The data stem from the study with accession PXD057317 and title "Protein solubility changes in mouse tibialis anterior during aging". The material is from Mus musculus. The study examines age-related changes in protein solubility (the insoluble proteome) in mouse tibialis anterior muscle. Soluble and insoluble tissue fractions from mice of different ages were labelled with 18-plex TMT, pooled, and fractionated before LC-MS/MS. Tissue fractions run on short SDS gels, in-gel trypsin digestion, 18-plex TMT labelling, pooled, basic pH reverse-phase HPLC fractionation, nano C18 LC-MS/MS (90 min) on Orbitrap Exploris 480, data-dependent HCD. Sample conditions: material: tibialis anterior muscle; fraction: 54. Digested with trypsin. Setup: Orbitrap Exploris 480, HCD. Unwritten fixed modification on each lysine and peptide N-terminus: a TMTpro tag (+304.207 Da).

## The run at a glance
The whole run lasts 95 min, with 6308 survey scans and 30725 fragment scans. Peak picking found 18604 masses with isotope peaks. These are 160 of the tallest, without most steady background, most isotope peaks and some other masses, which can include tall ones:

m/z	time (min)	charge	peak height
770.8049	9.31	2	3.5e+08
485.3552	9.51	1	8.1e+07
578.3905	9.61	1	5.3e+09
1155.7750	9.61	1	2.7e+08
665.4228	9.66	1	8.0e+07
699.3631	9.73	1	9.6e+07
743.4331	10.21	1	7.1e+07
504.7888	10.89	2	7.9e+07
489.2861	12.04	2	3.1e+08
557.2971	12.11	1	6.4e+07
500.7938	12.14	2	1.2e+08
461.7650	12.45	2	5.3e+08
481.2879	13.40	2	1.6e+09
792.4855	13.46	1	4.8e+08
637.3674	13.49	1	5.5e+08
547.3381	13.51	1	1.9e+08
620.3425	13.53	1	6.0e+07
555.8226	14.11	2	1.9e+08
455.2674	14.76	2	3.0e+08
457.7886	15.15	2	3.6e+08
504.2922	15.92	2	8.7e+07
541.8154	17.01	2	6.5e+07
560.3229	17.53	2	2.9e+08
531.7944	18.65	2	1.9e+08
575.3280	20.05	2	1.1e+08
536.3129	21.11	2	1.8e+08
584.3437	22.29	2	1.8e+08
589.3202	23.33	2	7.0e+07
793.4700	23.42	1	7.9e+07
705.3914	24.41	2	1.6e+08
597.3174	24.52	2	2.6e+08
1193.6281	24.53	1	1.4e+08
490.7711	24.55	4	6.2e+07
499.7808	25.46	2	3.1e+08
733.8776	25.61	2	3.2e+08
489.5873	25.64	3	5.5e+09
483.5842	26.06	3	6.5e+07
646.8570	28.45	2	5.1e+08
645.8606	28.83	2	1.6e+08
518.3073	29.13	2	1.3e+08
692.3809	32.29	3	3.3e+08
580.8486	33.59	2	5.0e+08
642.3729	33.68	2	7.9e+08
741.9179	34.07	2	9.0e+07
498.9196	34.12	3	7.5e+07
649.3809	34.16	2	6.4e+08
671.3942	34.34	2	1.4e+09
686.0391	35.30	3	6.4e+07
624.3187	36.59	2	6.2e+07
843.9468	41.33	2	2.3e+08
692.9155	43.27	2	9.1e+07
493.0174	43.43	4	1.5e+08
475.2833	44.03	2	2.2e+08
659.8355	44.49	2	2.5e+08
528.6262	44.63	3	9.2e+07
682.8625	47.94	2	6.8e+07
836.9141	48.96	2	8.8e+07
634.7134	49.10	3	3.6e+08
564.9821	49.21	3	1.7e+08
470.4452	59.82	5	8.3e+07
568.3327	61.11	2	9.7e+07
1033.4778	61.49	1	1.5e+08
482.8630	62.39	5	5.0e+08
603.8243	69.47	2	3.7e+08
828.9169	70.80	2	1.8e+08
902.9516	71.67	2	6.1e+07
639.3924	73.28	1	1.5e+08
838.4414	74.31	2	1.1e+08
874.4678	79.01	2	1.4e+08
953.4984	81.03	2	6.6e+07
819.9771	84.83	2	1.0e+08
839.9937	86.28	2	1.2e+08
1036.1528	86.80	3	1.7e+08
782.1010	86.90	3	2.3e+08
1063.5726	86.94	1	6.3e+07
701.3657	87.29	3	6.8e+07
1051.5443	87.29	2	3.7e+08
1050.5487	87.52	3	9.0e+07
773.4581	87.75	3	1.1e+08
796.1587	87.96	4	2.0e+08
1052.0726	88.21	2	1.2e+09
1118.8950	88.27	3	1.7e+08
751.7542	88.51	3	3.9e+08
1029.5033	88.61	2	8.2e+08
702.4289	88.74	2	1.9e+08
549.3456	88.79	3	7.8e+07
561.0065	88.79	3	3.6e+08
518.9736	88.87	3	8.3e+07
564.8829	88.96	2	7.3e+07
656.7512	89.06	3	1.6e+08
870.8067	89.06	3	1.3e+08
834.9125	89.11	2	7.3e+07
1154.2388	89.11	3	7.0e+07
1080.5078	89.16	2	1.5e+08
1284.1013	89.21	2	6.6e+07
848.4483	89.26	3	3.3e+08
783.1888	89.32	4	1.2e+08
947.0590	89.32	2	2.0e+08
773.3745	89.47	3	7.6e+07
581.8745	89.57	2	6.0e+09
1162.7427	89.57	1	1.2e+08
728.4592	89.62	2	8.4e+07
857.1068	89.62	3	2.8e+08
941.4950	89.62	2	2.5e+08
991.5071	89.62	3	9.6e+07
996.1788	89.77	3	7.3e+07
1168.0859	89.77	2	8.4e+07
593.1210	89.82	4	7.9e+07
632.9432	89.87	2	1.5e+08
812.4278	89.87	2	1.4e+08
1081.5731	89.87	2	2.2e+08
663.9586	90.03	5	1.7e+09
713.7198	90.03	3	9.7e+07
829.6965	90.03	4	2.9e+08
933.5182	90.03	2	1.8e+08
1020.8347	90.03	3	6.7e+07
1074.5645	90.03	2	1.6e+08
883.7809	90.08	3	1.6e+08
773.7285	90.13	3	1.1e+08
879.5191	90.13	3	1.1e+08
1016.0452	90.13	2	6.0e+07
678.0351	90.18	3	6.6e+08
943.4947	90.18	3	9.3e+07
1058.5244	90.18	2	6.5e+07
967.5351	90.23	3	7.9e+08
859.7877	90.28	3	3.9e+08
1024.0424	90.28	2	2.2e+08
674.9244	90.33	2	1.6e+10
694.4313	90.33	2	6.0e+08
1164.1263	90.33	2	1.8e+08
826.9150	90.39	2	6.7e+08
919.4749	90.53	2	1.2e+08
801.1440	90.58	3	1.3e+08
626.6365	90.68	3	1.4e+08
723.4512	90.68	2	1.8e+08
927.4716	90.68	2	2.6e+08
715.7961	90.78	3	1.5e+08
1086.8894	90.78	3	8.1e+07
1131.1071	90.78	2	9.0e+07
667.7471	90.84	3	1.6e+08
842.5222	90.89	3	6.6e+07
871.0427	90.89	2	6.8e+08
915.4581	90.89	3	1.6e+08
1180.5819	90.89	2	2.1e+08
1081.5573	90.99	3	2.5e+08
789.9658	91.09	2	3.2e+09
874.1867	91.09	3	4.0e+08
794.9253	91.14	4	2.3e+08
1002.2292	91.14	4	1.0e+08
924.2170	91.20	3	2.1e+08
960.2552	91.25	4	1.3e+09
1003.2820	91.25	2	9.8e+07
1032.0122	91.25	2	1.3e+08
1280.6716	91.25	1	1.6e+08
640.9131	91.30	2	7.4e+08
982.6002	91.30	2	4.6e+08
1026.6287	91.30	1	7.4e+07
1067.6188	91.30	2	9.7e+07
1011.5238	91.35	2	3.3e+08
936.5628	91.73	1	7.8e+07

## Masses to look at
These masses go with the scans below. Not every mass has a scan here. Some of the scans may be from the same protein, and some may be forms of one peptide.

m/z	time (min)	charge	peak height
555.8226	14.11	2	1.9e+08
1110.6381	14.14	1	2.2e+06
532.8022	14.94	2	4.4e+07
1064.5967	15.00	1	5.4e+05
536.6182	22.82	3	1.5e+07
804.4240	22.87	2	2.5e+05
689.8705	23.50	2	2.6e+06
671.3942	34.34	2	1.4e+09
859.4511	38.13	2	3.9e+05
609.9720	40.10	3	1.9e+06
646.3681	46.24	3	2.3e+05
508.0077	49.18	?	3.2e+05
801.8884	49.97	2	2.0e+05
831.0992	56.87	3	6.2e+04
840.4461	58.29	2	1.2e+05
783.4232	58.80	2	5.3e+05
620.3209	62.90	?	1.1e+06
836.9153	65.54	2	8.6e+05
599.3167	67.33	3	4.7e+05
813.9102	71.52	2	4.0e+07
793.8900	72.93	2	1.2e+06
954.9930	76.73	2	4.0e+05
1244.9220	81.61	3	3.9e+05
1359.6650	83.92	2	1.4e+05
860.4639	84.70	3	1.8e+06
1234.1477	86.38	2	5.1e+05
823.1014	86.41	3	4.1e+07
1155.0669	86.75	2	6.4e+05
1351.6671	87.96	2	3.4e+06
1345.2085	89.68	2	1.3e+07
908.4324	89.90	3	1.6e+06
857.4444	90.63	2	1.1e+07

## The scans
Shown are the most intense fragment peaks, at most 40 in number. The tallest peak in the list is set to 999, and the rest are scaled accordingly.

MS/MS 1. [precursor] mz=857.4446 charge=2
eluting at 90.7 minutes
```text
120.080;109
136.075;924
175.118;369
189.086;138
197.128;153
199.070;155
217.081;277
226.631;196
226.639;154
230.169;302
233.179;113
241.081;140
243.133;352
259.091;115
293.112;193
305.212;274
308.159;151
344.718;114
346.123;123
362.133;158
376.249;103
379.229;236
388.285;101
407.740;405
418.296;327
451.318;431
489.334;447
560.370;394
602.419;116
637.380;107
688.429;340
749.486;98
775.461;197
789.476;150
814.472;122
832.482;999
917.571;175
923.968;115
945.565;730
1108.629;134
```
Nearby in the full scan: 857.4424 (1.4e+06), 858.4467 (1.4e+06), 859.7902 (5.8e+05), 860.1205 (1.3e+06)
Best hit: LAAQSGLYESEEL, probability 99%
From: Myotilin (Myot, Q9JIF9)
Annotation: 832.482 = b6, 136.075 = imm Y, 945.565 = b7, 489.334 = b2, 560.370 = b3, 243.133 = y2-H2O, 688.429 = b4, 418.296 = b1, 217.081 = internal ES, 305.212 = cleaved tag, 775.461 = b5, 293.112 = internal YE, 917.571 = a7, 199.070 = internal ES-H2O, 241.081 = internal EE-H2O, 189.086 = internal ES-CO, 1108.629 = b8, 346.123 = internal ESE, 814.472 = b6-H2O, 259.091 = internal EE

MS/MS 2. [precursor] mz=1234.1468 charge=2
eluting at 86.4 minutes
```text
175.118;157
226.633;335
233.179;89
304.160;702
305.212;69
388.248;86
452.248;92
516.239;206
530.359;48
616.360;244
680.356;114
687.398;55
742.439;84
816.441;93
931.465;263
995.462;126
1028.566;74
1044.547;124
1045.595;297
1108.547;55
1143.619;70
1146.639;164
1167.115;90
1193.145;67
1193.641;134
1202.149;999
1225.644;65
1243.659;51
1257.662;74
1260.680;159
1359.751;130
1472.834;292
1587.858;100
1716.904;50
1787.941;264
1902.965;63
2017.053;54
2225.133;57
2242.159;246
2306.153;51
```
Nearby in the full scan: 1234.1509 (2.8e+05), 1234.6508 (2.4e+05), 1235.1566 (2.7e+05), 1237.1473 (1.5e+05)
Best hit: M[Oxidation]LDAEDIVNTPKPDER, probability 99%
From: Alpha-actinin-2 (Actn2, Q9JI91)
Annotation: 1202.149 = p-CH4SO²⁺, 304.160 = y2, 1045.595 = y6, 1472.834 = y10, 1787.941 = y13, 931.465 = b6-CH4SO, 616.360 = b3-CH4SO, 516.239 = y4, 1146.639 = y7, 1260.680 = y8, 175.118 = y1, 1359.751 = y9, 995.462 = b6, 1044.547 = b7-CH4SO, 680.356 = b3, 1587.858 = y11, 816.441 = b5-CH4SO, 452.248 = b1, 742.439 = internal PKPD, 1028.566 = y6-NH3, 1257.662 = b9-CH4SO, 1143.619 = b8-CH4SO, 305.212 = cleaved tag, 1225.644 = p-NH3²⁺, 1902.965 = y14, 687.398 = b4-CH4SO, 1108.547 = b7, 1243.659 = y8-NH3, 1716.904 = y12, 530.359 = internal PK

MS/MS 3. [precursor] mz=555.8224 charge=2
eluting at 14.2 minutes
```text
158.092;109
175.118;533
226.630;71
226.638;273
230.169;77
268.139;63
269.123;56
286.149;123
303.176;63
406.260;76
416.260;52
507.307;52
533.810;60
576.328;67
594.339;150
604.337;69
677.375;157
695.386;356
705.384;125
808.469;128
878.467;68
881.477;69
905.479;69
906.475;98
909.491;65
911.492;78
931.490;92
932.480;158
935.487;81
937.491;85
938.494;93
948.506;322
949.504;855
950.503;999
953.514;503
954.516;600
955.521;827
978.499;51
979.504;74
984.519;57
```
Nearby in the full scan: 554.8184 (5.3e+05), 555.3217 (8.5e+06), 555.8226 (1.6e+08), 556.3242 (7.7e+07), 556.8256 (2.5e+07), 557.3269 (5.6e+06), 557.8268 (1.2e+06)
Best hit: TTSTLQR, probability 99%
From: Myomesin-1 (Myom1, Q62234)
Annotation: 175.118 = y1, 695.386 = b4, 677.375 = b4-H2O, 594.339 = b3, 808.469 = b5, 705.384 = y6, 286.149 = y2-NH3, 158.092 = y1-NH3, 406.260 = b1, 604.337 = y5, 576.328 = b3-H2O, 303.176 = y2, 416.260 = y3, 507.307 = b2

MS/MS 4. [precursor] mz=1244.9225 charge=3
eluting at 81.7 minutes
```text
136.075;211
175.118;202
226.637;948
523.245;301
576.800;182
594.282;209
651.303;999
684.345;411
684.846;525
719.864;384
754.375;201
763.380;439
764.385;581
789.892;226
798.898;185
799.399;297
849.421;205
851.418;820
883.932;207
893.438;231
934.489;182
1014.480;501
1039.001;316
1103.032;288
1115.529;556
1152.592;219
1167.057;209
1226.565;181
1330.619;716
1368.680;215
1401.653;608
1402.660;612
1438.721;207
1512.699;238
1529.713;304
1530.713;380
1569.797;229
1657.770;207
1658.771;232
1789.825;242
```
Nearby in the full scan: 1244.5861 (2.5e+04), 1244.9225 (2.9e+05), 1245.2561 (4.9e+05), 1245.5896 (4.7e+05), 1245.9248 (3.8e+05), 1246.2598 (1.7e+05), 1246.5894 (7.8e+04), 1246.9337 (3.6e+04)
Best hit: RQESEAFSQASATSYQQQASQTYSLGASSSSR, probability 99%
From: Myomesin-1 (Myom1, Q62234)
Annotation: 651.303 = y7, 851.418 = y9, 1330.619 = y13, 1402.660 = y14 isotope, 1401.653 = y14, 764.385 = y8, 1115.529 = y11, 684.846 = b9²⁺ isotope, 1014.480 = y10, 763.380 = b11²⁺, 684.345 = b9²⁺, 719.864 = b10²⁺, 1530.713 = y15 isotope, 1529.713 = y15, 523.245 = y5, 799.399 = b12²⁺ isotope, 1512.699 = y15-NH3, 1658.771 = y16 isotope, 789.892 = b12-H2O²⁺, 1152.592 = b7, 136.075 = imm Y, 594.282 = y6, 883.932 = b14-H2O²⁺, 1657.770 = y16, 1438.721 = b10, 849.421 = b13²⁺, 175.118 = y1, 754.375 = b11-H2O²⁺, 798.898 = b12²⁺, 576.800 = b7²⁺, 934.489 = b5, 1226.565 = y12-NH3

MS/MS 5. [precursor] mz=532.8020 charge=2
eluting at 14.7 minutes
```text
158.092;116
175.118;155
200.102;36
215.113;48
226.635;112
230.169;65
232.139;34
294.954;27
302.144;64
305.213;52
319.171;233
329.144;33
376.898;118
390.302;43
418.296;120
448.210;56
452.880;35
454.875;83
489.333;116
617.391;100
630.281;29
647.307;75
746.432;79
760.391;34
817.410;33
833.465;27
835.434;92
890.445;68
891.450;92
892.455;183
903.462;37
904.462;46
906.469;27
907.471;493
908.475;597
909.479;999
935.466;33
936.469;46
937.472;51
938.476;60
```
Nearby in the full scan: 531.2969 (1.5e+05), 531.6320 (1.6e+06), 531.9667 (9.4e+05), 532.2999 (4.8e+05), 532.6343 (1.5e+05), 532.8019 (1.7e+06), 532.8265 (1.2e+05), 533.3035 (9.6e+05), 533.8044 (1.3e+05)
Best hit: LAQESGR, probability 99%
From: Isocitrate dehydrogenase [NAD] subunit gamma 1, mitochondrial (Idh3g, P70404)
Annotation: 319.171 = y3, 175.118 = y1, 418.296 = b1, 158.092 = y1-NH3, 489.333 = b2, 617.391 = b3, 746.432 = b4, 647.307 = y6, 302.144 = y3-NH3, 448.210 = y4, 305.213 = cleaved tag, 215.113 = y2-NH3, 390.302 = a1, 232.139 = y2, 329.144 = internal AQE, 630.281 = y6-NH3, 833.465 = b5

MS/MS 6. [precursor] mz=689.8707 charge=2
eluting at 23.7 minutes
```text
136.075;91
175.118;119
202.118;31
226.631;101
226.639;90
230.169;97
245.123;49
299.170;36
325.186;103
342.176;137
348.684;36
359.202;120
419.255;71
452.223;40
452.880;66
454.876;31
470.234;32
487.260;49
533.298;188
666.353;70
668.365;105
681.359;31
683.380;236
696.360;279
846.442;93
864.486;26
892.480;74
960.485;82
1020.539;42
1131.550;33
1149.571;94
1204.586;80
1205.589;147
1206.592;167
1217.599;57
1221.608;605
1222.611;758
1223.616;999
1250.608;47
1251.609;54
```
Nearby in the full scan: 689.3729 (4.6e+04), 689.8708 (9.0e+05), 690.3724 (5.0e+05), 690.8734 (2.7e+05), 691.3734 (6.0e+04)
Best hit: NNYPVQPSR, probability 99%
From: Microtubule-associated protein (Map4, A0A0G2JFH2)
Annotation: 696.360 = b3, 683.380 = y6, 533.298 = b2, 342.176 = y3-NH3, 359.202 = y3, 175.118 = y1, 668.365 = a3, 325.186 = internal PVQ, 846.442 = y7, 136.075 = imm Y, 960.485 = y8, 892.480 = b5, 419.255 = b1, 666.353 = y6-NH3, 487.260 = y4, 245.123 = y2-NH3, 1020.539 = b6, 470.234 = y4-NH3, 681.359 = p-NH3²⁺, 864.486 = a5

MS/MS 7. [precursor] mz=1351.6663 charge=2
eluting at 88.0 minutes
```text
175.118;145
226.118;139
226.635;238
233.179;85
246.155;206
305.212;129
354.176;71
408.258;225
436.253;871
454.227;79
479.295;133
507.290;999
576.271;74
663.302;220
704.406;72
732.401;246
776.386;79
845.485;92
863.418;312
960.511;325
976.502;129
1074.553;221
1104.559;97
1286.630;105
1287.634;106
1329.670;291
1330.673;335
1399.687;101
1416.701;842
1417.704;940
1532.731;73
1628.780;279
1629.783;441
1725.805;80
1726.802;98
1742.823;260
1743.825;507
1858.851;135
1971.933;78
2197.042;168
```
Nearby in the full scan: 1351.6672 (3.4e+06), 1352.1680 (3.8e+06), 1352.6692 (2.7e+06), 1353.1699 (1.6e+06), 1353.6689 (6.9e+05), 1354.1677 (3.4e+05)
Best hit: MAPQLDNPDSPQQISISNSEAR, probability 99%
From: Laminin subunit alpha-2 (Lama2, Q60675)
Annotation: 507.290 = b2, 1417.704 = y13 isotope, 436.253 = b1, 1416.701 = y13, 1743.825 = y16 isotope, 1629.783 = y15 isotope, 1330.673 = y12 isotope, 960.511 = b6, 863.418 = y8, 1329.670 = y12, 1628.780 = y15, 1742.823 = y16, 732.401 = b4, 408.258 = a1, 1074.553 = b7, 663.302 = y6, 246.155 = y2, 175.118 = y1, 226.118 = internal PQ, 479.295 = a2, 976.502 = y9, 305.212 = cleaved tag, 1287.634 = b9 isotope, 1286.630 = b9, 1399.687 = y13-NH3, 1726.802 = y16-NH3 isotope, 1104.559 = y10, 845.485 = b5, 1725.805 = y16-NH3, 454.227 = internal PQLD, 776.386 = y7, 576.271 = y5, 704.406 = a4, 354.176 = internal PQQ

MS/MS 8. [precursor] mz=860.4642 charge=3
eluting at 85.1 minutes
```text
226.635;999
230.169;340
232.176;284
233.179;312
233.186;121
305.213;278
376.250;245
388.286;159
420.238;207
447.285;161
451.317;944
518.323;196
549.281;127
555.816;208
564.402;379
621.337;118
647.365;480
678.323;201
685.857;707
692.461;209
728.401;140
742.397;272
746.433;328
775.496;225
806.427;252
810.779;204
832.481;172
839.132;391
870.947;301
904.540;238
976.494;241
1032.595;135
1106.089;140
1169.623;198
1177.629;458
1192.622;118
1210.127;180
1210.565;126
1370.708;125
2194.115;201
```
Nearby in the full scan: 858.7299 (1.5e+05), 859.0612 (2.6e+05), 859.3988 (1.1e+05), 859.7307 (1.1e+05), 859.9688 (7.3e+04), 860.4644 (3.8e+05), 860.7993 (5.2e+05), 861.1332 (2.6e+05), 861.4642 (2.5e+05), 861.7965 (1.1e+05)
Best hit: DEEKMELQEM[Oxidation]QLK, probability 99%
From: Tropomyosin beta chain (Tpm2, P58774)
Annotation: 451.317 = y1, 685.857 = b6²⁺, 839.132 = p-CH4SO³⁺, 564.402 = y2, 870.947 = b9²⁺, 305.213 = cleaved tag, 742.397 = b7²⁺, 806.427 = b8²⁺, 904.540 = y5-CH4SO, 775.496 = y4-CH4SO, 692.461 = y3, 555.816 = b4²⁺, 420.238 = b1, 678.323 = b3, 1032.595 = y6-CH4SO, 549.281 = b2, 1370.708 = b6, 621.337 = b5²⁺

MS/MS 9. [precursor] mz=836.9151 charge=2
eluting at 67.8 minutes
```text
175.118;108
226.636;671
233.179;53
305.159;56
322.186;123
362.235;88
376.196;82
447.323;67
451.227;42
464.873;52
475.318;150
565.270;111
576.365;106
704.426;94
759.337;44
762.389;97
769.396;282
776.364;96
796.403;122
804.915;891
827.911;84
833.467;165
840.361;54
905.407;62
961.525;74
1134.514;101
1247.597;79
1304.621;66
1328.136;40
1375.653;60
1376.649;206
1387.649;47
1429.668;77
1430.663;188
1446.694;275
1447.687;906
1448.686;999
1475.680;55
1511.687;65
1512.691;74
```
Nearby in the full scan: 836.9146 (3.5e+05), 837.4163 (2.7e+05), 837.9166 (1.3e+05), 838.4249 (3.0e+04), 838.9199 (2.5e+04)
Best hit: GITQEQM[Oxidation]NEFR, probability 99%
From: Alpha-actinin-2 (Actn2, Q9JI91)
Annotation: 804.915 = p-CH4SO²⁺, 833.467 = b5, 475.318 = b2, 322.186 = y2, 565.270 = y4, 175.118 = y1, 576.365 = b3, 1134.514 = y9-CH4SO, 776.364 = y6-CH4SO, 704.426 = b4, 362.235 = b1, 827.911 = p-H2O²⁺, 1247.597 = y10-CH4SO, 961.525 = b6, 447.323 = a2, 905.407 = y7-CH4SO, 305.159 = y2-NH3, 840.361 = y6, 451.227 = y3

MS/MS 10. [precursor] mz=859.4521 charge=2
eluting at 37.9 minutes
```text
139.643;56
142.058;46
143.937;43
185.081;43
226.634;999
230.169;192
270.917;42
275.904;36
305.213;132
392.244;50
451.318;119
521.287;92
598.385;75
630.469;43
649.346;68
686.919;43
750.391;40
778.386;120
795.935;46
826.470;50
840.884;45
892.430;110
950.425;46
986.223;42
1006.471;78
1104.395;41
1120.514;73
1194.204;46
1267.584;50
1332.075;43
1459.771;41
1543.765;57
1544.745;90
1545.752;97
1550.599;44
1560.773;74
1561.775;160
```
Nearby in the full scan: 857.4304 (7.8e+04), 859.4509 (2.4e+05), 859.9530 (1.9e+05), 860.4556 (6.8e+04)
Best hit: SEQENNNFK, probability 99%
From: Microtubule-associated protein (Map4, A0A0G2JFH2)
Annotation: 305.213 = cleaved tag, 778.386 = b4, 451.318 = y1, 892.430 = b5, 521.287 = b2, 1006.471 = b6, 598.385 = y2, 1120.514 = b7, 649.346 = b3, 1267.584 = b8, 826.470 = y4, 392.244 = b1, 750.391 = a4

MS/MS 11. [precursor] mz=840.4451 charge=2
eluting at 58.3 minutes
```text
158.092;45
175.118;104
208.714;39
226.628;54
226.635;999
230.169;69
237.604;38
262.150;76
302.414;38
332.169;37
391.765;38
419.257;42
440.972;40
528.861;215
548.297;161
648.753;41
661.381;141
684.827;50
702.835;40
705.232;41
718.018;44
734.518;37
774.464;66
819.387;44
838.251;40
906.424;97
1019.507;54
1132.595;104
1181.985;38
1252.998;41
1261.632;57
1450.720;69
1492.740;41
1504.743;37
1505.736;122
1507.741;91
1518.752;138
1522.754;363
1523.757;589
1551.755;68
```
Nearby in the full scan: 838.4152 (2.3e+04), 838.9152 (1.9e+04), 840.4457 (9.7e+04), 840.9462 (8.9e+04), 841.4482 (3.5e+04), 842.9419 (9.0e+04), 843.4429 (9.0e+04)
Best hit: NEILSTAQQESR, probability 99%
From: Interferon-induced very large GTPase 1 (Gvin1, Q80SU7)
Annotation: 548.297 = b2, 661.381 = b3, 175.118 = y1, 1132.595 = y10, 906.424 = y8, 262.150 = y2, 774.464 = b4, 1261.632 = y11, 1019.507 = y9, 158.092 = y1-NH3, 819.387 = y7, 419.257 = b1

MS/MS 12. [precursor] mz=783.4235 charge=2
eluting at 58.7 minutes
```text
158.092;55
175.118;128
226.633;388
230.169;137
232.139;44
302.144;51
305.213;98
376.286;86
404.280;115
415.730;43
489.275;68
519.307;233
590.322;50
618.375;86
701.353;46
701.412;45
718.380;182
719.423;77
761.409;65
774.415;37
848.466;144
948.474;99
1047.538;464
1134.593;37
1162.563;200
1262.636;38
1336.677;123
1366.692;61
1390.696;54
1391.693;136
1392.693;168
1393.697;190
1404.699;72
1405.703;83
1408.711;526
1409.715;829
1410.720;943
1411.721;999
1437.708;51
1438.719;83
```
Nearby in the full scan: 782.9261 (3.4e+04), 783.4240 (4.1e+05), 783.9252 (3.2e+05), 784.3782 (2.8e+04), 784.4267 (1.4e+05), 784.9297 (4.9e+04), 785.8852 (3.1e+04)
Best hit: VDVTEQTGLSGR, probability 99%
From: Thioredoxin-related transmembrane protein 1 (Tmx1, Q8VBT0)
Annotation: 1047.538 = y10, 519.307 = b2, 1162.563 = y11, 718.380 = y7, 848.466 = b5, 175.118 = y1, 404.280 = b1, 948.474 = y9, 305.213 = cleaved tag, 618.375 = b3, 376.286 = a1, 719.423 = b4, 489.275 = y5, 158.092 = y1-NH3, 302.144 = y3-NH3, 590.322 = y6, 701.353 = y7-NH3, 701.412 = b4-H2O, 232.139 = y2, 774.415 = p-H2O²⁺, 1134.593 = b8

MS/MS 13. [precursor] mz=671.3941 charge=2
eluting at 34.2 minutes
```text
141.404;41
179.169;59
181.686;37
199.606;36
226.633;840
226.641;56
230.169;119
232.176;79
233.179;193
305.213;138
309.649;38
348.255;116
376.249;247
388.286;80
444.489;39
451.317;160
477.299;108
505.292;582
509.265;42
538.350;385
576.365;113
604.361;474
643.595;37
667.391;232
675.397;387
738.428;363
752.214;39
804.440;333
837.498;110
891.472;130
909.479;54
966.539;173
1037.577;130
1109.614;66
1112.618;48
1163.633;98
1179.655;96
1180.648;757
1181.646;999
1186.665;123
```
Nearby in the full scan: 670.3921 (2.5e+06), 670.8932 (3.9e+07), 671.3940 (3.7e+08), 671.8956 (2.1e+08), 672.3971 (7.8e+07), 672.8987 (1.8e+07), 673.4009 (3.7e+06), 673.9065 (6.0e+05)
Best hit: AEVAESK, probability 99%
From: Tropomyosin beta chain (Tpm2, P58774)
Annotation: 505.292 = b2, 604.361 = b3, 675.397 = b4, 538.350 = y2, 738.428 = y4, 804.440 = b5, 376.249 = b1, 667.391 = y3, 966.539 = y6, 451.317 = y1, 305.213 = cleaved tag, 891.472 = b6, 348.255 = a1, 576.365 = a3, 837.498 = y5, 477.299 = a2

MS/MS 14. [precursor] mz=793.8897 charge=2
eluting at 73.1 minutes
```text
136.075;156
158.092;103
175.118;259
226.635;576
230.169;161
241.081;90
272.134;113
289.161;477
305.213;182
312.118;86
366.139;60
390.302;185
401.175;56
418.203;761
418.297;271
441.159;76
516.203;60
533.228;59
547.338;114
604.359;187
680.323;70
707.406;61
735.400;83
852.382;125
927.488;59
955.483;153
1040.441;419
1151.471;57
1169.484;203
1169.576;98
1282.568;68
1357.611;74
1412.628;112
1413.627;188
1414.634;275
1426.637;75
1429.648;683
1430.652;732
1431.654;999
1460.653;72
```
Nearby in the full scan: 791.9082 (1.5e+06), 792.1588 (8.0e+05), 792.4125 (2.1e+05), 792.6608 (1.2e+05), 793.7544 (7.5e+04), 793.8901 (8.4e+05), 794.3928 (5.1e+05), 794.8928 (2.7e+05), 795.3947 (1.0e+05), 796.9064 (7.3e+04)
Best hit: IEGMGYVDENR, probability 99%
From: Microtubule-associated protein (Map4, A0A0G2JFH2)
Annotation: 418.203 = y3, 289.161 = y2, 1040.441 = y9, 418.297 = b1, 175.118 = y1, 1169.484 = y10, 604.359 = b3, 390.302 = a1, 305.213 = cleaved tag, 136.075 = imm Y, 955.483 = b6, 852.382 = y7, 547.338 = b2, 272.134 = y2-NH3, 158.092 = y1-NH3, 1169.576 = b8, 735.400 = b4, 707.406 = a4, 516.203 = y4-NH3, 533.228 = y4, 927.488 = a6, 1151.471 = y10-H2O, 401.175 = y3-NH3

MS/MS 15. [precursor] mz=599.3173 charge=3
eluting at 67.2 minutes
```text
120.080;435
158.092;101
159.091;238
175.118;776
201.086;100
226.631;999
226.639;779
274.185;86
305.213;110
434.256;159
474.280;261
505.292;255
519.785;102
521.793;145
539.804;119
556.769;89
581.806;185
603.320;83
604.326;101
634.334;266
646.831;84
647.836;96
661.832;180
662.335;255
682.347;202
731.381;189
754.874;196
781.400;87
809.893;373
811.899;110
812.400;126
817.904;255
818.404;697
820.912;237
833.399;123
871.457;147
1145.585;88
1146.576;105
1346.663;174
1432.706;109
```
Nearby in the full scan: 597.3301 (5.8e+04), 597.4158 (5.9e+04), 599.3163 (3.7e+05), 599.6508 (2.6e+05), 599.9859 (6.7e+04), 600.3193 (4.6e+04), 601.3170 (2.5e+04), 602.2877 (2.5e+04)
Best hit: EAEFQRQEWIR, probability 99%
From: Myomesin-1 (Myom1, Q62234)
Annotation: 175.118 = y1, 120.080 = imm F, 634.334 = b3, 474.280 = y3, 505.292 = b2, 662.335 = b8²⁺ isotope, 159.091 = imm W, 754.874 = b9²⁺, 731.381 = y5, 581.806 = y8²⁺, 661.832 = b8²⁺, 434.256 = b1, 305.213 = cleaved tag, 1146.576 = y8-NH3 isotope, 158.092 = y1-NH3, 1145.585 = y8-NH3, 781.400 = b4, 603.320 = y4

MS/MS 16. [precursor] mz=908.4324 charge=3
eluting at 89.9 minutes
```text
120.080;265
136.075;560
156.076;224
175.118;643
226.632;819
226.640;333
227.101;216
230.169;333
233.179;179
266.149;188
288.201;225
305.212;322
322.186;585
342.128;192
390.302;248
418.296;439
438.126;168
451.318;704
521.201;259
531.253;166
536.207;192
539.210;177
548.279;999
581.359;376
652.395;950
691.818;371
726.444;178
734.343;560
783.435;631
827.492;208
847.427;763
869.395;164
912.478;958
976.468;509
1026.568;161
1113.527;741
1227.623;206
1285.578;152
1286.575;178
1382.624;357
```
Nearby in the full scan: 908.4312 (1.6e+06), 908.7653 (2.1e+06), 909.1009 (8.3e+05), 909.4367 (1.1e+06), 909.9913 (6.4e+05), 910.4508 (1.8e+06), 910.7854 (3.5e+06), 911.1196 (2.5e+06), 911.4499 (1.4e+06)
Best hit: IYAMEISDNPGDHELGEPEFR, probability 99%
From: Adipocyte enhancer-binding protein 1 (Aebp1, Q640N1)
Annotation: 548.279 = y4, 912.478 = b5, 652.395 = b3, 847.427 = y7, 1113.527 = y9, 175.118 = y1, 783.435 = b4, 322.186 = y2, 734.343 = y6, 136.075 = imm Y, 976.468 = y8, 418.296 = b1, 581.359 = b2, 691.818 = y12²⁺, 1382.624 = y12, 305.212 = cleaved tag, 120.080 = imm F, 390.302 = a1, 227.101 = internal EP, 1227.623 = b8, 536.207 = internal PGDHE, 1286.575 = y11 isotope, 531.253 = y4-NH3, 1285.578 = y11

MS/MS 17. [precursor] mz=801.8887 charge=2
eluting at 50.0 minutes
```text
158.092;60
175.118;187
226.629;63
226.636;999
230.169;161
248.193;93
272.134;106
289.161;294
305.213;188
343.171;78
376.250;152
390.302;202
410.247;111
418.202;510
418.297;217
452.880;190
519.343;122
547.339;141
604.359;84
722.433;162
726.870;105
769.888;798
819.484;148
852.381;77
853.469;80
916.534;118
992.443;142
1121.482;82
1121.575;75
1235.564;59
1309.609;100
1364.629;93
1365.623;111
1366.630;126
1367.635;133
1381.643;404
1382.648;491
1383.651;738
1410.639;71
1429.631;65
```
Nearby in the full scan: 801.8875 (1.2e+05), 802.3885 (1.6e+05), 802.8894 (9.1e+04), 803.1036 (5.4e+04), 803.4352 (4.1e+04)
Compared with scan 14, the neutral mass is about 16.00 Da heavier. The peaks in common include that scan's b1, b2, b3, y1, y2, y3 and y7.
Best hit: IEGM[Oxidation]GYVDENR, probability 99%
From: Microtubule-associated protein (Map4, A0A0G2JFH2)
Annotation: 769.888 = p-CH4SO²⁺, 418.202 = y3, 289.161 = y2, 418.297 = b1, 390.302 = a1, 305.213 = cleaved tag, 175.118 = y1, 992.443 = y9-CH4SO, 547.339 = b2, 519.343 = a2, 272.134 = y2-NH3, 604.359 = b3, 1121.482 = y10-CH4SO, 852.381 = y7, 1121.575 = b8-CH4SO, 1410.639 = b10-H2O, 158.092 = y1-NH3

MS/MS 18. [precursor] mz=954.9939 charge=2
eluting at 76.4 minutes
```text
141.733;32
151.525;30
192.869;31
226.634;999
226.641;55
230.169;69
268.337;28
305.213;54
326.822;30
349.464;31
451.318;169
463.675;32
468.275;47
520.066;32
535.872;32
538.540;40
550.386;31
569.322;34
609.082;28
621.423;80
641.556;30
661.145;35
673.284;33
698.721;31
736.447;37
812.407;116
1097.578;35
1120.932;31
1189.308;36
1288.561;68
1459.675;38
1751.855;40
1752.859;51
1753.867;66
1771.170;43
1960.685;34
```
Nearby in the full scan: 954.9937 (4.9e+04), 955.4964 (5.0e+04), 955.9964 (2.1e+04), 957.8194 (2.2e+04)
Best hit: YTQDTMEDAVK, probability 99%
From: von Willebrand factor A domain-containing protein 5A (Vwa5a, Q99KC8)
Annotation: 451.318 = y1, 812.407 = b4, 621.423 = y3, 1288.561 = b8, 305.213 = cleaved tag, 468.275 = b1, 736.447 = y4, 1097.578 = y7, 569.322 = b2, 550.386 = y2

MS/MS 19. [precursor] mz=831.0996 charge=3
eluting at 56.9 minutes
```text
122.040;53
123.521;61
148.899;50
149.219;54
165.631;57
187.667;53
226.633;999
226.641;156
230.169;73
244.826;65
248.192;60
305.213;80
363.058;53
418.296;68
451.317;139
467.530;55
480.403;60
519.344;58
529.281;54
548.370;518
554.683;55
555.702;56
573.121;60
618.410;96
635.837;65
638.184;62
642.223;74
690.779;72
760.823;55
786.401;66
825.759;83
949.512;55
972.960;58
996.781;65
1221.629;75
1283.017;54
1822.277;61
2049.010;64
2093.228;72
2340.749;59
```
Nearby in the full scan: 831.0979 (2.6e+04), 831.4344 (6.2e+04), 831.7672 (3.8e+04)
Best hit: LTVSEDGSQVNHQEDPK, probability 99%
From: Probable RNA polymerase II nuclear localization protein SLC7A6OS (Slc7a6os, Q7TPE5)
Annotation: 548.370 = y2, 451.317 = y1, 618.410 = b3, 305.213 = cleaved tag, 1221.629 = b9, 418.296 = b1, 786.401 = b12²⁺, 635.837 = y8²⁺, 519.344 = b2, 949.512 = b6, 529.281 = y6²⁺

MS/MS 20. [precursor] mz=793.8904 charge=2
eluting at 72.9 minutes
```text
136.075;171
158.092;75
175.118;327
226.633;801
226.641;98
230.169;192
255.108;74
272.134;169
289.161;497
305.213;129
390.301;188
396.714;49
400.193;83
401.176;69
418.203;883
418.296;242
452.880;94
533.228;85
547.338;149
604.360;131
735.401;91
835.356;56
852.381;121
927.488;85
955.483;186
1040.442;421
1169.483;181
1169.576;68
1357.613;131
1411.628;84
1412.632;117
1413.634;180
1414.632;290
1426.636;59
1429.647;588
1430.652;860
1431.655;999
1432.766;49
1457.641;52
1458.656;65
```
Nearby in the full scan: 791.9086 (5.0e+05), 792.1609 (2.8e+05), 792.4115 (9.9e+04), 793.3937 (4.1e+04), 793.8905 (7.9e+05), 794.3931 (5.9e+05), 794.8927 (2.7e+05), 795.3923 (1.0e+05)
The same precursor as scan 14 and at about the same time. Recurring here: that scan's b8, y1, y2, y3, y4, y7, y9 and y10.
Best hit: IEGMGYVDENR, probability 99%
From: Microtubule-associated protein (Map4, A0A0G2JFH2)
Annotation: 418.203 = y3, 289.161 = y2, 1040.442 = y9, 175.118 = y1, 418.296 = b1, 390.301 = a1, 955.483 = b6, 1169.483 = y10, 136.075 = imm Y, 272.134 = y2-NH3, 547.338 = b2, 604.360 = b3, 305.213 = cleaved tag, 852.381 = y7, 735.401 = b4, 533.228 = y4, 927.488 = a6, 400.193 = y3-H2O, 158.092 = y1-NH3, 401.176 = y3-NH3, 1169.576 = b8, 835.356 = y7-NH3

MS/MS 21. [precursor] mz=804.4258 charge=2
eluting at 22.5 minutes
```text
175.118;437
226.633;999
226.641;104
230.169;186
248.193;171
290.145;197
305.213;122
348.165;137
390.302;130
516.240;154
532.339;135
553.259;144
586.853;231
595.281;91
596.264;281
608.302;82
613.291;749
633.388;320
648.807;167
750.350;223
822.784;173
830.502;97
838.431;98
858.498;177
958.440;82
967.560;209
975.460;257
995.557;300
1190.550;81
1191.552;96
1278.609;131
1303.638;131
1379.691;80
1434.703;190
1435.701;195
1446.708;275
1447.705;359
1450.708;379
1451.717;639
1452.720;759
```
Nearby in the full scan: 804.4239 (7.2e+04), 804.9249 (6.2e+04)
Best hit: LNTPQHPPEDR, probability 99%
From: Junctophilin-1 (Jph1, Q9ET80)
Annotation: 613.291 = y5, 175.118 = y1, 633.388 = b3, 995.557 = b6, 596.264 = y5-NH3, 975.460 = y8, 750.350 = y6, 967.560 = a6, 290.145 = y2, 858.498 = b5, 516.240 = y4, 532.339 = b2, 390.302 = a1, 305.213 = cleaved tag, 830.502 = a5, 1191.552 = y10 isotope, 595.281 = y5-H2O, 958.440 = y8-NH3, 1190.550 = y10

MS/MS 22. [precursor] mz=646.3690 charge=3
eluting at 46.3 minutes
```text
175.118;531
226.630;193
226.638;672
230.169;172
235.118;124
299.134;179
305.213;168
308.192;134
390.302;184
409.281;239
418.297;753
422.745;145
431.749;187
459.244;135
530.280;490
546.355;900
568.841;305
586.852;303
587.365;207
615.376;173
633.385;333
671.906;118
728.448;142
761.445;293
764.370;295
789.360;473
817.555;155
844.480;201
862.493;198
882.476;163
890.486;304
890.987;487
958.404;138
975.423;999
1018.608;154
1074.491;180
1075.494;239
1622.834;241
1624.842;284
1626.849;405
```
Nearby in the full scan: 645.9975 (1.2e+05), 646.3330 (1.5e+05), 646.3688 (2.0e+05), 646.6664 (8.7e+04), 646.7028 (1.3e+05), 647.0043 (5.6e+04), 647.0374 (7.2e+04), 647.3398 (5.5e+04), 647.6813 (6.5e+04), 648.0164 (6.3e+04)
Best hit: SQEDLNEPIKR, probability 90%
From: CLIP-associating protein 1 (Clasp1, Q80TV8)
Annotation: 175.118 = y1, 764.370 = b4, 409.281 = y4²⁺, 587.365 = y7²⁺, 305.213 = cleaved tag, 817.555 = y4

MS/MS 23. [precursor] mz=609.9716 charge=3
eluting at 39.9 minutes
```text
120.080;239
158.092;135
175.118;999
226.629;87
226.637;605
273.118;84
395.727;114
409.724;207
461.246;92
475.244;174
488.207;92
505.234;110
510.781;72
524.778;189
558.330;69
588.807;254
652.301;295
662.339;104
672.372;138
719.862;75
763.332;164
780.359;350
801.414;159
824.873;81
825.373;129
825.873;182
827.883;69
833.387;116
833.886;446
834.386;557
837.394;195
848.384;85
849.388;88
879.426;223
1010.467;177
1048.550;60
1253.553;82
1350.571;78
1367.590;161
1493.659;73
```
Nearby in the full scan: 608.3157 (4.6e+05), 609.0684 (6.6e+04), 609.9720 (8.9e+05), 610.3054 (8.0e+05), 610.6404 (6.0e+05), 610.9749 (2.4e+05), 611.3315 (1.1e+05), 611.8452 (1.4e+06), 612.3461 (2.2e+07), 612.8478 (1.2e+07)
Best hit: RNNEMVQFNTDR, probability 99%
From: Myotilin (Myot, Q9JIF9)
Annotation: 175.118 = y1, 780.359 = y6, 652.301 = y5, 588.807 = b7²⁺, 120.080 = imm F, 879.426 = y7, 409.724 = b4²⁺, 524.778 = b6²⁺, 1010.467 = y8, 475.244 = b5²⁺, 763.332 = y6-NH3, 1367.590 = y11, 801.414 = b4-NH3, 672.372 = b3-NH3, 158.092 = y1-NH3, 505.234 = y4, 662.339 = b8²⁺, 488.207 = y4-NH3, 273.118 = y2-NH3, 1253.553 = y10, 1350.571 = y11-NH3, 558.330 = b2-NH3, 1048.550 = b6

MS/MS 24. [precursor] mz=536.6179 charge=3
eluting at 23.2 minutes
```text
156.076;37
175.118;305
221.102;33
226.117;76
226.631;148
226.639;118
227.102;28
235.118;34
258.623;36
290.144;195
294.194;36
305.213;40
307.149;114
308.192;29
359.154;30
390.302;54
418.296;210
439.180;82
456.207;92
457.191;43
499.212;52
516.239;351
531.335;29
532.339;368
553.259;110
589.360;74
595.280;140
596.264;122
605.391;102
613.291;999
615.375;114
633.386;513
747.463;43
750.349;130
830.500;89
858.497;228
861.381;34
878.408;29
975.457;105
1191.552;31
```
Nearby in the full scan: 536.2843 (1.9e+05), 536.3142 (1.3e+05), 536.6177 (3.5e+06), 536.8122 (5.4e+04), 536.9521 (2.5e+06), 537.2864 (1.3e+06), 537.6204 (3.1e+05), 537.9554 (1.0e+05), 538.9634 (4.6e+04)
The same neutral mass as scan 21, in a different charge state. The peaks in common include scan 21's b3, b5, y1, y2, y4, y5, y6 and y8.
Best hit: LNTPQHPPEDR, probability 99%
From: Junctophilin-1 (Jph1, Q9ET80)
Annotation: 613.291 = y5, 633.386 = b3, 532.339 = b2, 516.239 = y4, 175.118 = y1, 858.497 = b5, 418.296 = b1, 290.144 = y2, 595.280 = y5-H2O, 750.349 = y6, 596.264 = y5-NH3, 615.375 = b3-H2O, 307.149 = y5²⁺, 975.457 = y8, 605.391 = a3, 830.500 = a5, 439.180 = internal PPED, 226.117 = internal PQ, 390.302 = a1, 499.212 = y4-NH3, 305.213 = cleaved tag, 258.623 = y4²⁺, 861.381 = y7-NH3, 235.118 = internal HP, 878.408 = y7, 227.102 = internal PE

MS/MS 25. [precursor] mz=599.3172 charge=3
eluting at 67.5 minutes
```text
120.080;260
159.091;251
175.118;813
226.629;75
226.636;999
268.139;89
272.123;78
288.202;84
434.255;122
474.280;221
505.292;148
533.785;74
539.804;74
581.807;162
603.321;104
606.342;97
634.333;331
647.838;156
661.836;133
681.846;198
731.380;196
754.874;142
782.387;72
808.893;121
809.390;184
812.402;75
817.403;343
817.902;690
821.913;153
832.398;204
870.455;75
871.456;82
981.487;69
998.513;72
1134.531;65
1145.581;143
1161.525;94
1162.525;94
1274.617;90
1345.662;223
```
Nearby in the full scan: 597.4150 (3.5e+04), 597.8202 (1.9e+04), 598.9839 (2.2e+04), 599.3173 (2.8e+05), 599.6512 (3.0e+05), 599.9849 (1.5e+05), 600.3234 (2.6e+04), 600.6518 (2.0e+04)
The same precursor as scan 15 and at about the same time. Shared peaks include that scan's b3, b8²⁺, b9²⁺, y1, y3, y4, y5 and y8²⁺.
Best hit: EAEFQRQEWIR, probability 99%
From: Myomesin-1 (Myom1, Q62234)
Annotation: 175.118 = y1, 634.333 = b3, 120.080 = imm F, 159.091 = imm W, 1345.662 = y10-NH3, 474.280 = y3, 681.846 = y10²⁺, 731.380 = y5, 581.807 = y8²⁺, 505.292 = b2, 1145.581 = y8-NH3, 754.874 = b9²⁺, 661.836 = b8²⁺, 434.255 = b1, 603.321 = y4, 606.342 = a3, 1274.617 = y9-NH3, 288.202 = y2, 871.456 = y6-NH3 isotope, 870.455 = y6-NH3, 998.513 = y7-NH3

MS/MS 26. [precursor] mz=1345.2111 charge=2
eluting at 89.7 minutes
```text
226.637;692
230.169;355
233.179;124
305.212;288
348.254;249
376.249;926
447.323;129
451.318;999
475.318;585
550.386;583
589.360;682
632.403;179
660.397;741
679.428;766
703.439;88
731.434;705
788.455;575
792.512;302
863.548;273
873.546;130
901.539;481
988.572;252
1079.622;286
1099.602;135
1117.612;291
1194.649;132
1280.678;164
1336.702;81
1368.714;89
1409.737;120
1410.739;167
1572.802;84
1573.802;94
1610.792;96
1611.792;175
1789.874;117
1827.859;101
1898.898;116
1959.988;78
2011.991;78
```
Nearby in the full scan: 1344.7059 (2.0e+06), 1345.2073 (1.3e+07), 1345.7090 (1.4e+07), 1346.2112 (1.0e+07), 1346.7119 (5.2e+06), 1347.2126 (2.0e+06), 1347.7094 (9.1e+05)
Best hit: AVNAAGLSEYSQDSEAIEVK, probability 99%
From: Myomesin-1 (Myom1, Q62234)
Annotation: 451.318 = y1, 376.249 = b1, 679.428 = y3, 660.397 = b4, 731.434 = b5, 589.360 = b3, 475.318 = b2, 550.386 = y2, 788.455 = b6, 901.539 = b7, 792.512 = y4, 1117.612 = b9, 305.212 = cleaved tag, 1079.622 = y7, 863.548 = y5, 988.572 = b8, 348.254 = a1, 632.403 = a4, 1611.792 = b13 isotope, 1410.739 = y10 isotope, 1280.678 = b10, 1099.602 = b9-H2O, 1194.649 = y8, 873.546 = a7, 447.323 = a2, 1409.737 = y10, 1610.792 = b13, 1573.802 = y11 isotope, 703.439 = a5, 1572.802 = y11, 1336.702 = p-NH3²⁺, 2011.991 = y16-H2O

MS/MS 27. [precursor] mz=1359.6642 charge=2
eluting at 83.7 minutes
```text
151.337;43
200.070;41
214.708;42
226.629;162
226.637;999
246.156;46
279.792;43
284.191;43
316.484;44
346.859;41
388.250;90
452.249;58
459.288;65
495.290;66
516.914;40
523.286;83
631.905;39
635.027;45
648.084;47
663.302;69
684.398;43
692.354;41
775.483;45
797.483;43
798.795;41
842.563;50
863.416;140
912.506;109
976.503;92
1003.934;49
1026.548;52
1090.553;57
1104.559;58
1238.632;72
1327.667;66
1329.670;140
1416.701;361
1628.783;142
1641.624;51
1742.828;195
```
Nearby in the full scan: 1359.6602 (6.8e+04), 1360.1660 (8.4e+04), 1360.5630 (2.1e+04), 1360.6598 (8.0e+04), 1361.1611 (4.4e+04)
Compared with scan 7, this peptide measures about 16.00 Da heavier. The peaks in common include scan 7's y2, y6, y8, y10, y12, y13 and y15. Shifted by that mass: that scan's b1 to 452.249, b2 to 523.286, b6 to 976.503, b7 to 1090.553.
Best hit: M[Oxidation]APQLDNPDSPQQISISNSEAR, probability 99%
From: Laminin subunit alpha-2 (Lama2, Q60675)
Annotation: 1416.701 = y13, 1742.828 = b13, 1628.783 = y15, 863.416 = y8, 1329.670 = y12, 912.506 = b6-CH4SO, 976.503 = b6, 523.286 = b2, 1238.632 = b9-CH4SO, 663.302 = y6, 495.290 = a2, 1327.667 = p-CH4SO²⁺, 459.288 = b2-CH4SO, 452.249 = b1, 1104.559 = y10, 1090.553 = b7, 1026.548 = b7-CH4SO, 246.156 = y2, 684.398 = b4-CH4SO, 797.483 = b5-CH4SO

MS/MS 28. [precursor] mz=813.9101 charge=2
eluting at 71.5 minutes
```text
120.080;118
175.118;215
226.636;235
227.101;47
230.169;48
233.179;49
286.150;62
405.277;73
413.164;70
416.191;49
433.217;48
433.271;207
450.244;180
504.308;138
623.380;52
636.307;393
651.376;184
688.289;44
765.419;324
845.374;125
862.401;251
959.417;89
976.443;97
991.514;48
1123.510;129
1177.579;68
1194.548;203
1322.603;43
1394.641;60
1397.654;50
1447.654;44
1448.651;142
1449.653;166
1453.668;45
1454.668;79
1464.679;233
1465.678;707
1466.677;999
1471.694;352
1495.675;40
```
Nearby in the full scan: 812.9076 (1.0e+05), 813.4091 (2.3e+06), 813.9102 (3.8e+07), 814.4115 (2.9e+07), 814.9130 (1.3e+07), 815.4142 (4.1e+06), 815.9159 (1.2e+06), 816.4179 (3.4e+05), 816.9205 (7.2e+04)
Best hit: QAFNPEGEFQR, probability 99%
From: Myotilin (Myot, Q9JIF9)
Annotation: 636.307 = y5, 765.419 = b4, 862.401 = y7, 175.118 = y1, 433.271 = b1, 1194.548 = y10, 651.376 = b3, 450.244 = y3, 504.308 = b2, 1123.510 = y9, 845.374 = y7-NH3, 120.080 = imm F, 976.443 = y8, 959.417 = y8-NH3, 405.277 = a1, 413.164 = internal PEGE, 1177.579 = b8, 286.150 = y2-NH3, 623.380 = a3, 433.217 = y3-NH3, 991.514 = b6, 227.101 = internal PE, 688.289 = internal PEGEFQ

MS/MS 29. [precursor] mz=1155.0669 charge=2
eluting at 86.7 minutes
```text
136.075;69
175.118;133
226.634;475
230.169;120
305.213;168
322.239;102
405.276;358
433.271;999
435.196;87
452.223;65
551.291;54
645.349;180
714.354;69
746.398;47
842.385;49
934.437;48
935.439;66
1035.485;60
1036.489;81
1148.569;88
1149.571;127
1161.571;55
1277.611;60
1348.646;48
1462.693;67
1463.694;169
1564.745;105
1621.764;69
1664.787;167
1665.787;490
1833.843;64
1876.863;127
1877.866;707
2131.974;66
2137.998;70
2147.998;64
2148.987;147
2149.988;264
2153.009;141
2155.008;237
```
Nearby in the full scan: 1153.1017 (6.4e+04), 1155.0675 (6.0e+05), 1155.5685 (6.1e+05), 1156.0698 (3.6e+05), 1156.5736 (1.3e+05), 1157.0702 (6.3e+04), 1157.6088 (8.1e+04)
Best hit: QPDTTGGAEITGYYVNYR, probability 99%
From: Myomesin-1 (Myom1, Q62234)
Annotation: 433.271 = b1, 405.276 = a1, 645.349 = b3, 305.213 = cleaved tag, 1664.787 = y15, 175.118 = y1, 1876.863 = y17, 1148.569 = y9, 435.196 = y3-NH3, 714.354 = y5, 136.075 = imm Y, 1462.693 = y13, 452.223 = y3, 1277.611 = y10, 1035.485 = y8, 1161.571 = b9, 551.291 = y4, 934.437 = y7, 1348.646 = y11, 746.398 = b4

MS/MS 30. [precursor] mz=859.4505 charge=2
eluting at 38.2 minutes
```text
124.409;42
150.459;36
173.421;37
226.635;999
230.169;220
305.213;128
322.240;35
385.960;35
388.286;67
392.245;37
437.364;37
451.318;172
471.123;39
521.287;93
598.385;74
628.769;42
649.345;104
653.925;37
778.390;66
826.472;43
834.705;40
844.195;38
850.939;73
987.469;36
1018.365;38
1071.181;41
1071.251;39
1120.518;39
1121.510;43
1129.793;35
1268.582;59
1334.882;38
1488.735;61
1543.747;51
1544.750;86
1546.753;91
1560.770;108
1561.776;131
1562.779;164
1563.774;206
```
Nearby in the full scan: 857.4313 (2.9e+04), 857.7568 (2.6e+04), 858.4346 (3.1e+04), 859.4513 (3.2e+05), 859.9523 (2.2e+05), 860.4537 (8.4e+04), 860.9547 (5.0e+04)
The same precursor as scan 10 and at about the same time. Shared peaks include scan 10's b1, b2, b3, b4, b7, y1, y2 and y4.
Best hit: SEQENNNFK, probability 99%
From: Microtubule-associated protein (Map4, A0A0G2JFH2)
Annotation: 451.318 = y1, 305.213 = cleaved tag, 649.345 = b3, 521.287 = b2, 598.385 = y2, 850.939 = p-NH3²⁺, 778.390 = b4, 1121.510 = b7 isotope, 826.472 = y4, 1120.518 = b7, 392.245 = b1

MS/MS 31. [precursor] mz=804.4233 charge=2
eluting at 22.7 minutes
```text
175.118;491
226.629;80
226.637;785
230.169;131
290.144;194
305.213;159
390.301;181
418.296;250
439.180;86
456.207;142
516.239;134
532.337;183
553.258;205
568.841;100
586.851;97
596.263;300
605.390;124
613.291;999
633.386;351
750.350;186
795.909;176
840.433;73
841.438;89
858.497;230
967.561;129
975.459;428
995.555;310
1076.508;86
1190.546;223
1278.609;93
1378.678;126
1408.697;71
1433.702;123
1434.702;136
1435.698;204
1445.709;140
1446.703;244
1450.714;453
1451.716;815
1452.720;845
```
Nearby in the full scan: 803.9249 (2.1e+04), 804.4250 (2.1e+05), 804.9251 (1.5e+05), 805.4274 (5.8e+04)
Same neutral mass as scan 24, in a different charge state and at about the same time. Recurring here: scan 24's b3, b5, y1, y2, y4, y5, y6 and y8.
Best hit: LNTPQHPPEDR, probability 99%
From: Junctophilin-1 (Jph1, Q9ET80)
Annotation: 613.291 = y5, 175.118 = y1, 975.459 = y8, 633.386 = b3, 995.555 = b6, 596.263 = y5-NH3, 418.296 = b1, 858.497 = b5, 1190.546 = y10, 290.144 = y2, 750.350 = y6, 532.337 = b2, 390.301 = a1, 795.909 = p-NH3²⁺, 305.213 = cleaved tag, 516.239 = y4, 967.561 = a6, 605.390 = a3, 1076.508 = y9, 439.180 = internal PPED

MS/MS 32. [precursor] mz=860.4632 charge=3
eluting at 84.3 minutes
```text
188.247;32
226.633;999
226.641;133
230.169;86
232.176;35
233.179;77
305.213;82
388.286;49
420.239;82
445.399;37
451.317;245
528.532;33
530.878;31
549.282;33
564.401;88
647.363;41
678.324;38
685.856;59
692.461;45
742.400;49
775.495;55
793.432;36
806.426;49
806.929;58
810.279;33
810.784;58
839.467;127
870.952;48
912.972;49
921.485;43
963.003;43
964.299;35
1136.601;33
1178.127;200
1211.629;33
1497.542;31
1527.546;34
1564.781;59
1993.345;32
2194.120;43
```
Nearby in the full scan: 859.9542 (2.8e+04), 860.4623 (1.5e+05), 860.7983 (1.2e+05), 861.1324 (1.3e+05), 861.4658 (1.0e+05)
Same precursor as scan 8. Recurring here: scan 8's b3, b6²⁺, b7²⁺, b8²⁺, b9²⁺, y1, y2 and y3.
Best hit: DEEKMELQEM[Oxidation]QLK, probability 99%
From: Tropomyosin beta chain (Tpm2, P58774)
Annotation: 451.317 = y1, 564.401 = y2, 305.213 = cleaved tag, 420.239 = b1, 685.856 = b6²⁺, 806.929 = b8²⁺ isotope, 775.495 = y4-CH4SO, 742.400 = b7²⁺, 806.426 = b8²⁺, 870.952 = b9²⁺, 692.461 = y3, 678.324 = b3, 549.282 = b2

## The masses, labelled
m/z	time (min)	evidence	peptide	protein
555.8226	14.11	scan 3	TTSTLQR	Myom1
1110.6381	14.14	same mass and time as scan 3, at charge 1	TTSTLQR	Myom1
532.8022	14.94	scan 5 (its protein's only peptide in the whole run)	LAQESGR	Idh3g (rests on one peptide)
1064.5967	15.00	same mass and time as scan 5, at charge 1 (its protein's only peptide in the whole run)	LAQESGR	Idh3g (rests on one peptide)
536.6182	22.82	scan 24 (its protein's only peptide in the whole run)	LNTPQHPPEDR	Jph1 (rests on one peptide)
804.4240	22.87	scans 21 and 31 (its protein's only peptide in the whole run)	LNTPQHPPEDR	Jph1 (rests on one peptide)
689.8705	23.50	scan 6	NNYPVQPSR	Map4
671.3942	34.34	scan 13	AEVAESK	Tpm2
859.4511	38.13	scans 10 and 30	SEQENNNFK	Map4
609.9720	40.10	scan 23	RNNEMVQFNTDR	Myot
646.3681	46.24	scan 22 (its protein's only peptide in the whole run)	SQEDLNEPIKR	Clasp1 (rests on one peptide)
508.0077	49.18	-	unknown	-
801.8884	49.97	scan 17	IEGM[Oxidation]GYVDENR	Map4
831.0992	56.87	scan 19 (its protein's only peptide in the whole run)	LTVSEDGSQVNHQEDPK	Slc7a6os (rests on one peptide)
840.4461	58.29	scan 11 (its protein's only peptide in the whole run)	NEILSTAQQESR	Gvin1 (rests on one peptide)
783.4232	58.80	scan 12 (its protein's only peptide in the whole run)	VDVTEQTGLSGR	Tmx1 (rests on one peptide)
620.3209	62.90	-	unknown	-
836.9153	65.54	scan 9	GITQEQM[Oxidation]NEFR	Actn2
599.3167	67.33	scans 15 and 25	EAEFQRQEWIR	Myom1
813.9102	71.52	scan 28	QAFNPEGEFQR	Myot
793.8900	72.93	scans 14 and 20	IEGMGYVDENR	Map4
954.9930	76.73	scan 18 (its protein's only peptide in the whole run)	YTQDTMEDAVK	Vwa5a (rests on one peptide)
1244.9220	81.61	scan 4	RQESEAFSQASATSYQQQASQTYSLGASSSSR	Myom1
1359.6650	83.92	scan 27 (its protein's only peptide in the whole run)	M[Oxidation]APQLDNPDSPQQISISNSEAR	Lama2 (rests on one peptide)
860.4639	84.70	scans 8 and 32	DEEKMELQEM[Oxidation]QLK	Tpm2
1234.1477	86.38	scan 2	M[Oxidation]LDAEDIVNTPKPDER	Actn2
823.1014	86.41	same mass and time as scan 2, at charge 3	M[Oxidation]LDAEDIVNTPKPDER	Actn2
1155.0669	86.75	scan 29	QPDTTGGAEITGYYVNYR	Myom1
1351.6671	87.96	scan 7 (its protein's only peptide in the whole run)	MAPQLDNPDSPQQISISNSEAR	Lama2 (rests on one peptide)
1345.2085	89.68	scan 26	AVNAAGLSEYSQDSEAIEVK	Myom1
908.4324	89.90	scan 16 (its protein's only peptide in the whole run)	IYAMEISDNPGDHELGEPEFR	Aebp1 (rests on one peptide)
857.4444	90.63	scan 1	LAAQSGLYESEEL	Myot

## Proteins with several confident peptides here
- Scans 1, 23 and 28: 3 peptides of Myotilin (Myot, Q9JIF9). These scans cover residues 382-393 and 473-496 of its 496 residues.
- Scans 2 and 9: 2 peptides of Alpha-actinin-2 (Actn2, Q9JI91). These scans cover residues 228-243 and 749-759 of its 894 residues.
- Scans 3, 4, 15, 25, 26 and 29: 5 peptides of Myomesin-1 (Myom1, Q62234). These scans cover residues 55-86, 207-213, 793-812, 938-955 and 1326-1336 of its 1667 residues.
- Scans 6, 10, 14, 17, 20 and 30: 3 peptides of Microtubule-associated protein (Map4, A0A0G2JFH2). These scans cover residues 553-561, 721-731 and 783-791 of its 1441 residues.
- Scans 8, 13 and 32: 2 peptides of Tropomyosin beta chain (Tpm2, P58774). These scans cover residues 137-149 and 183-189 of its 284 residues.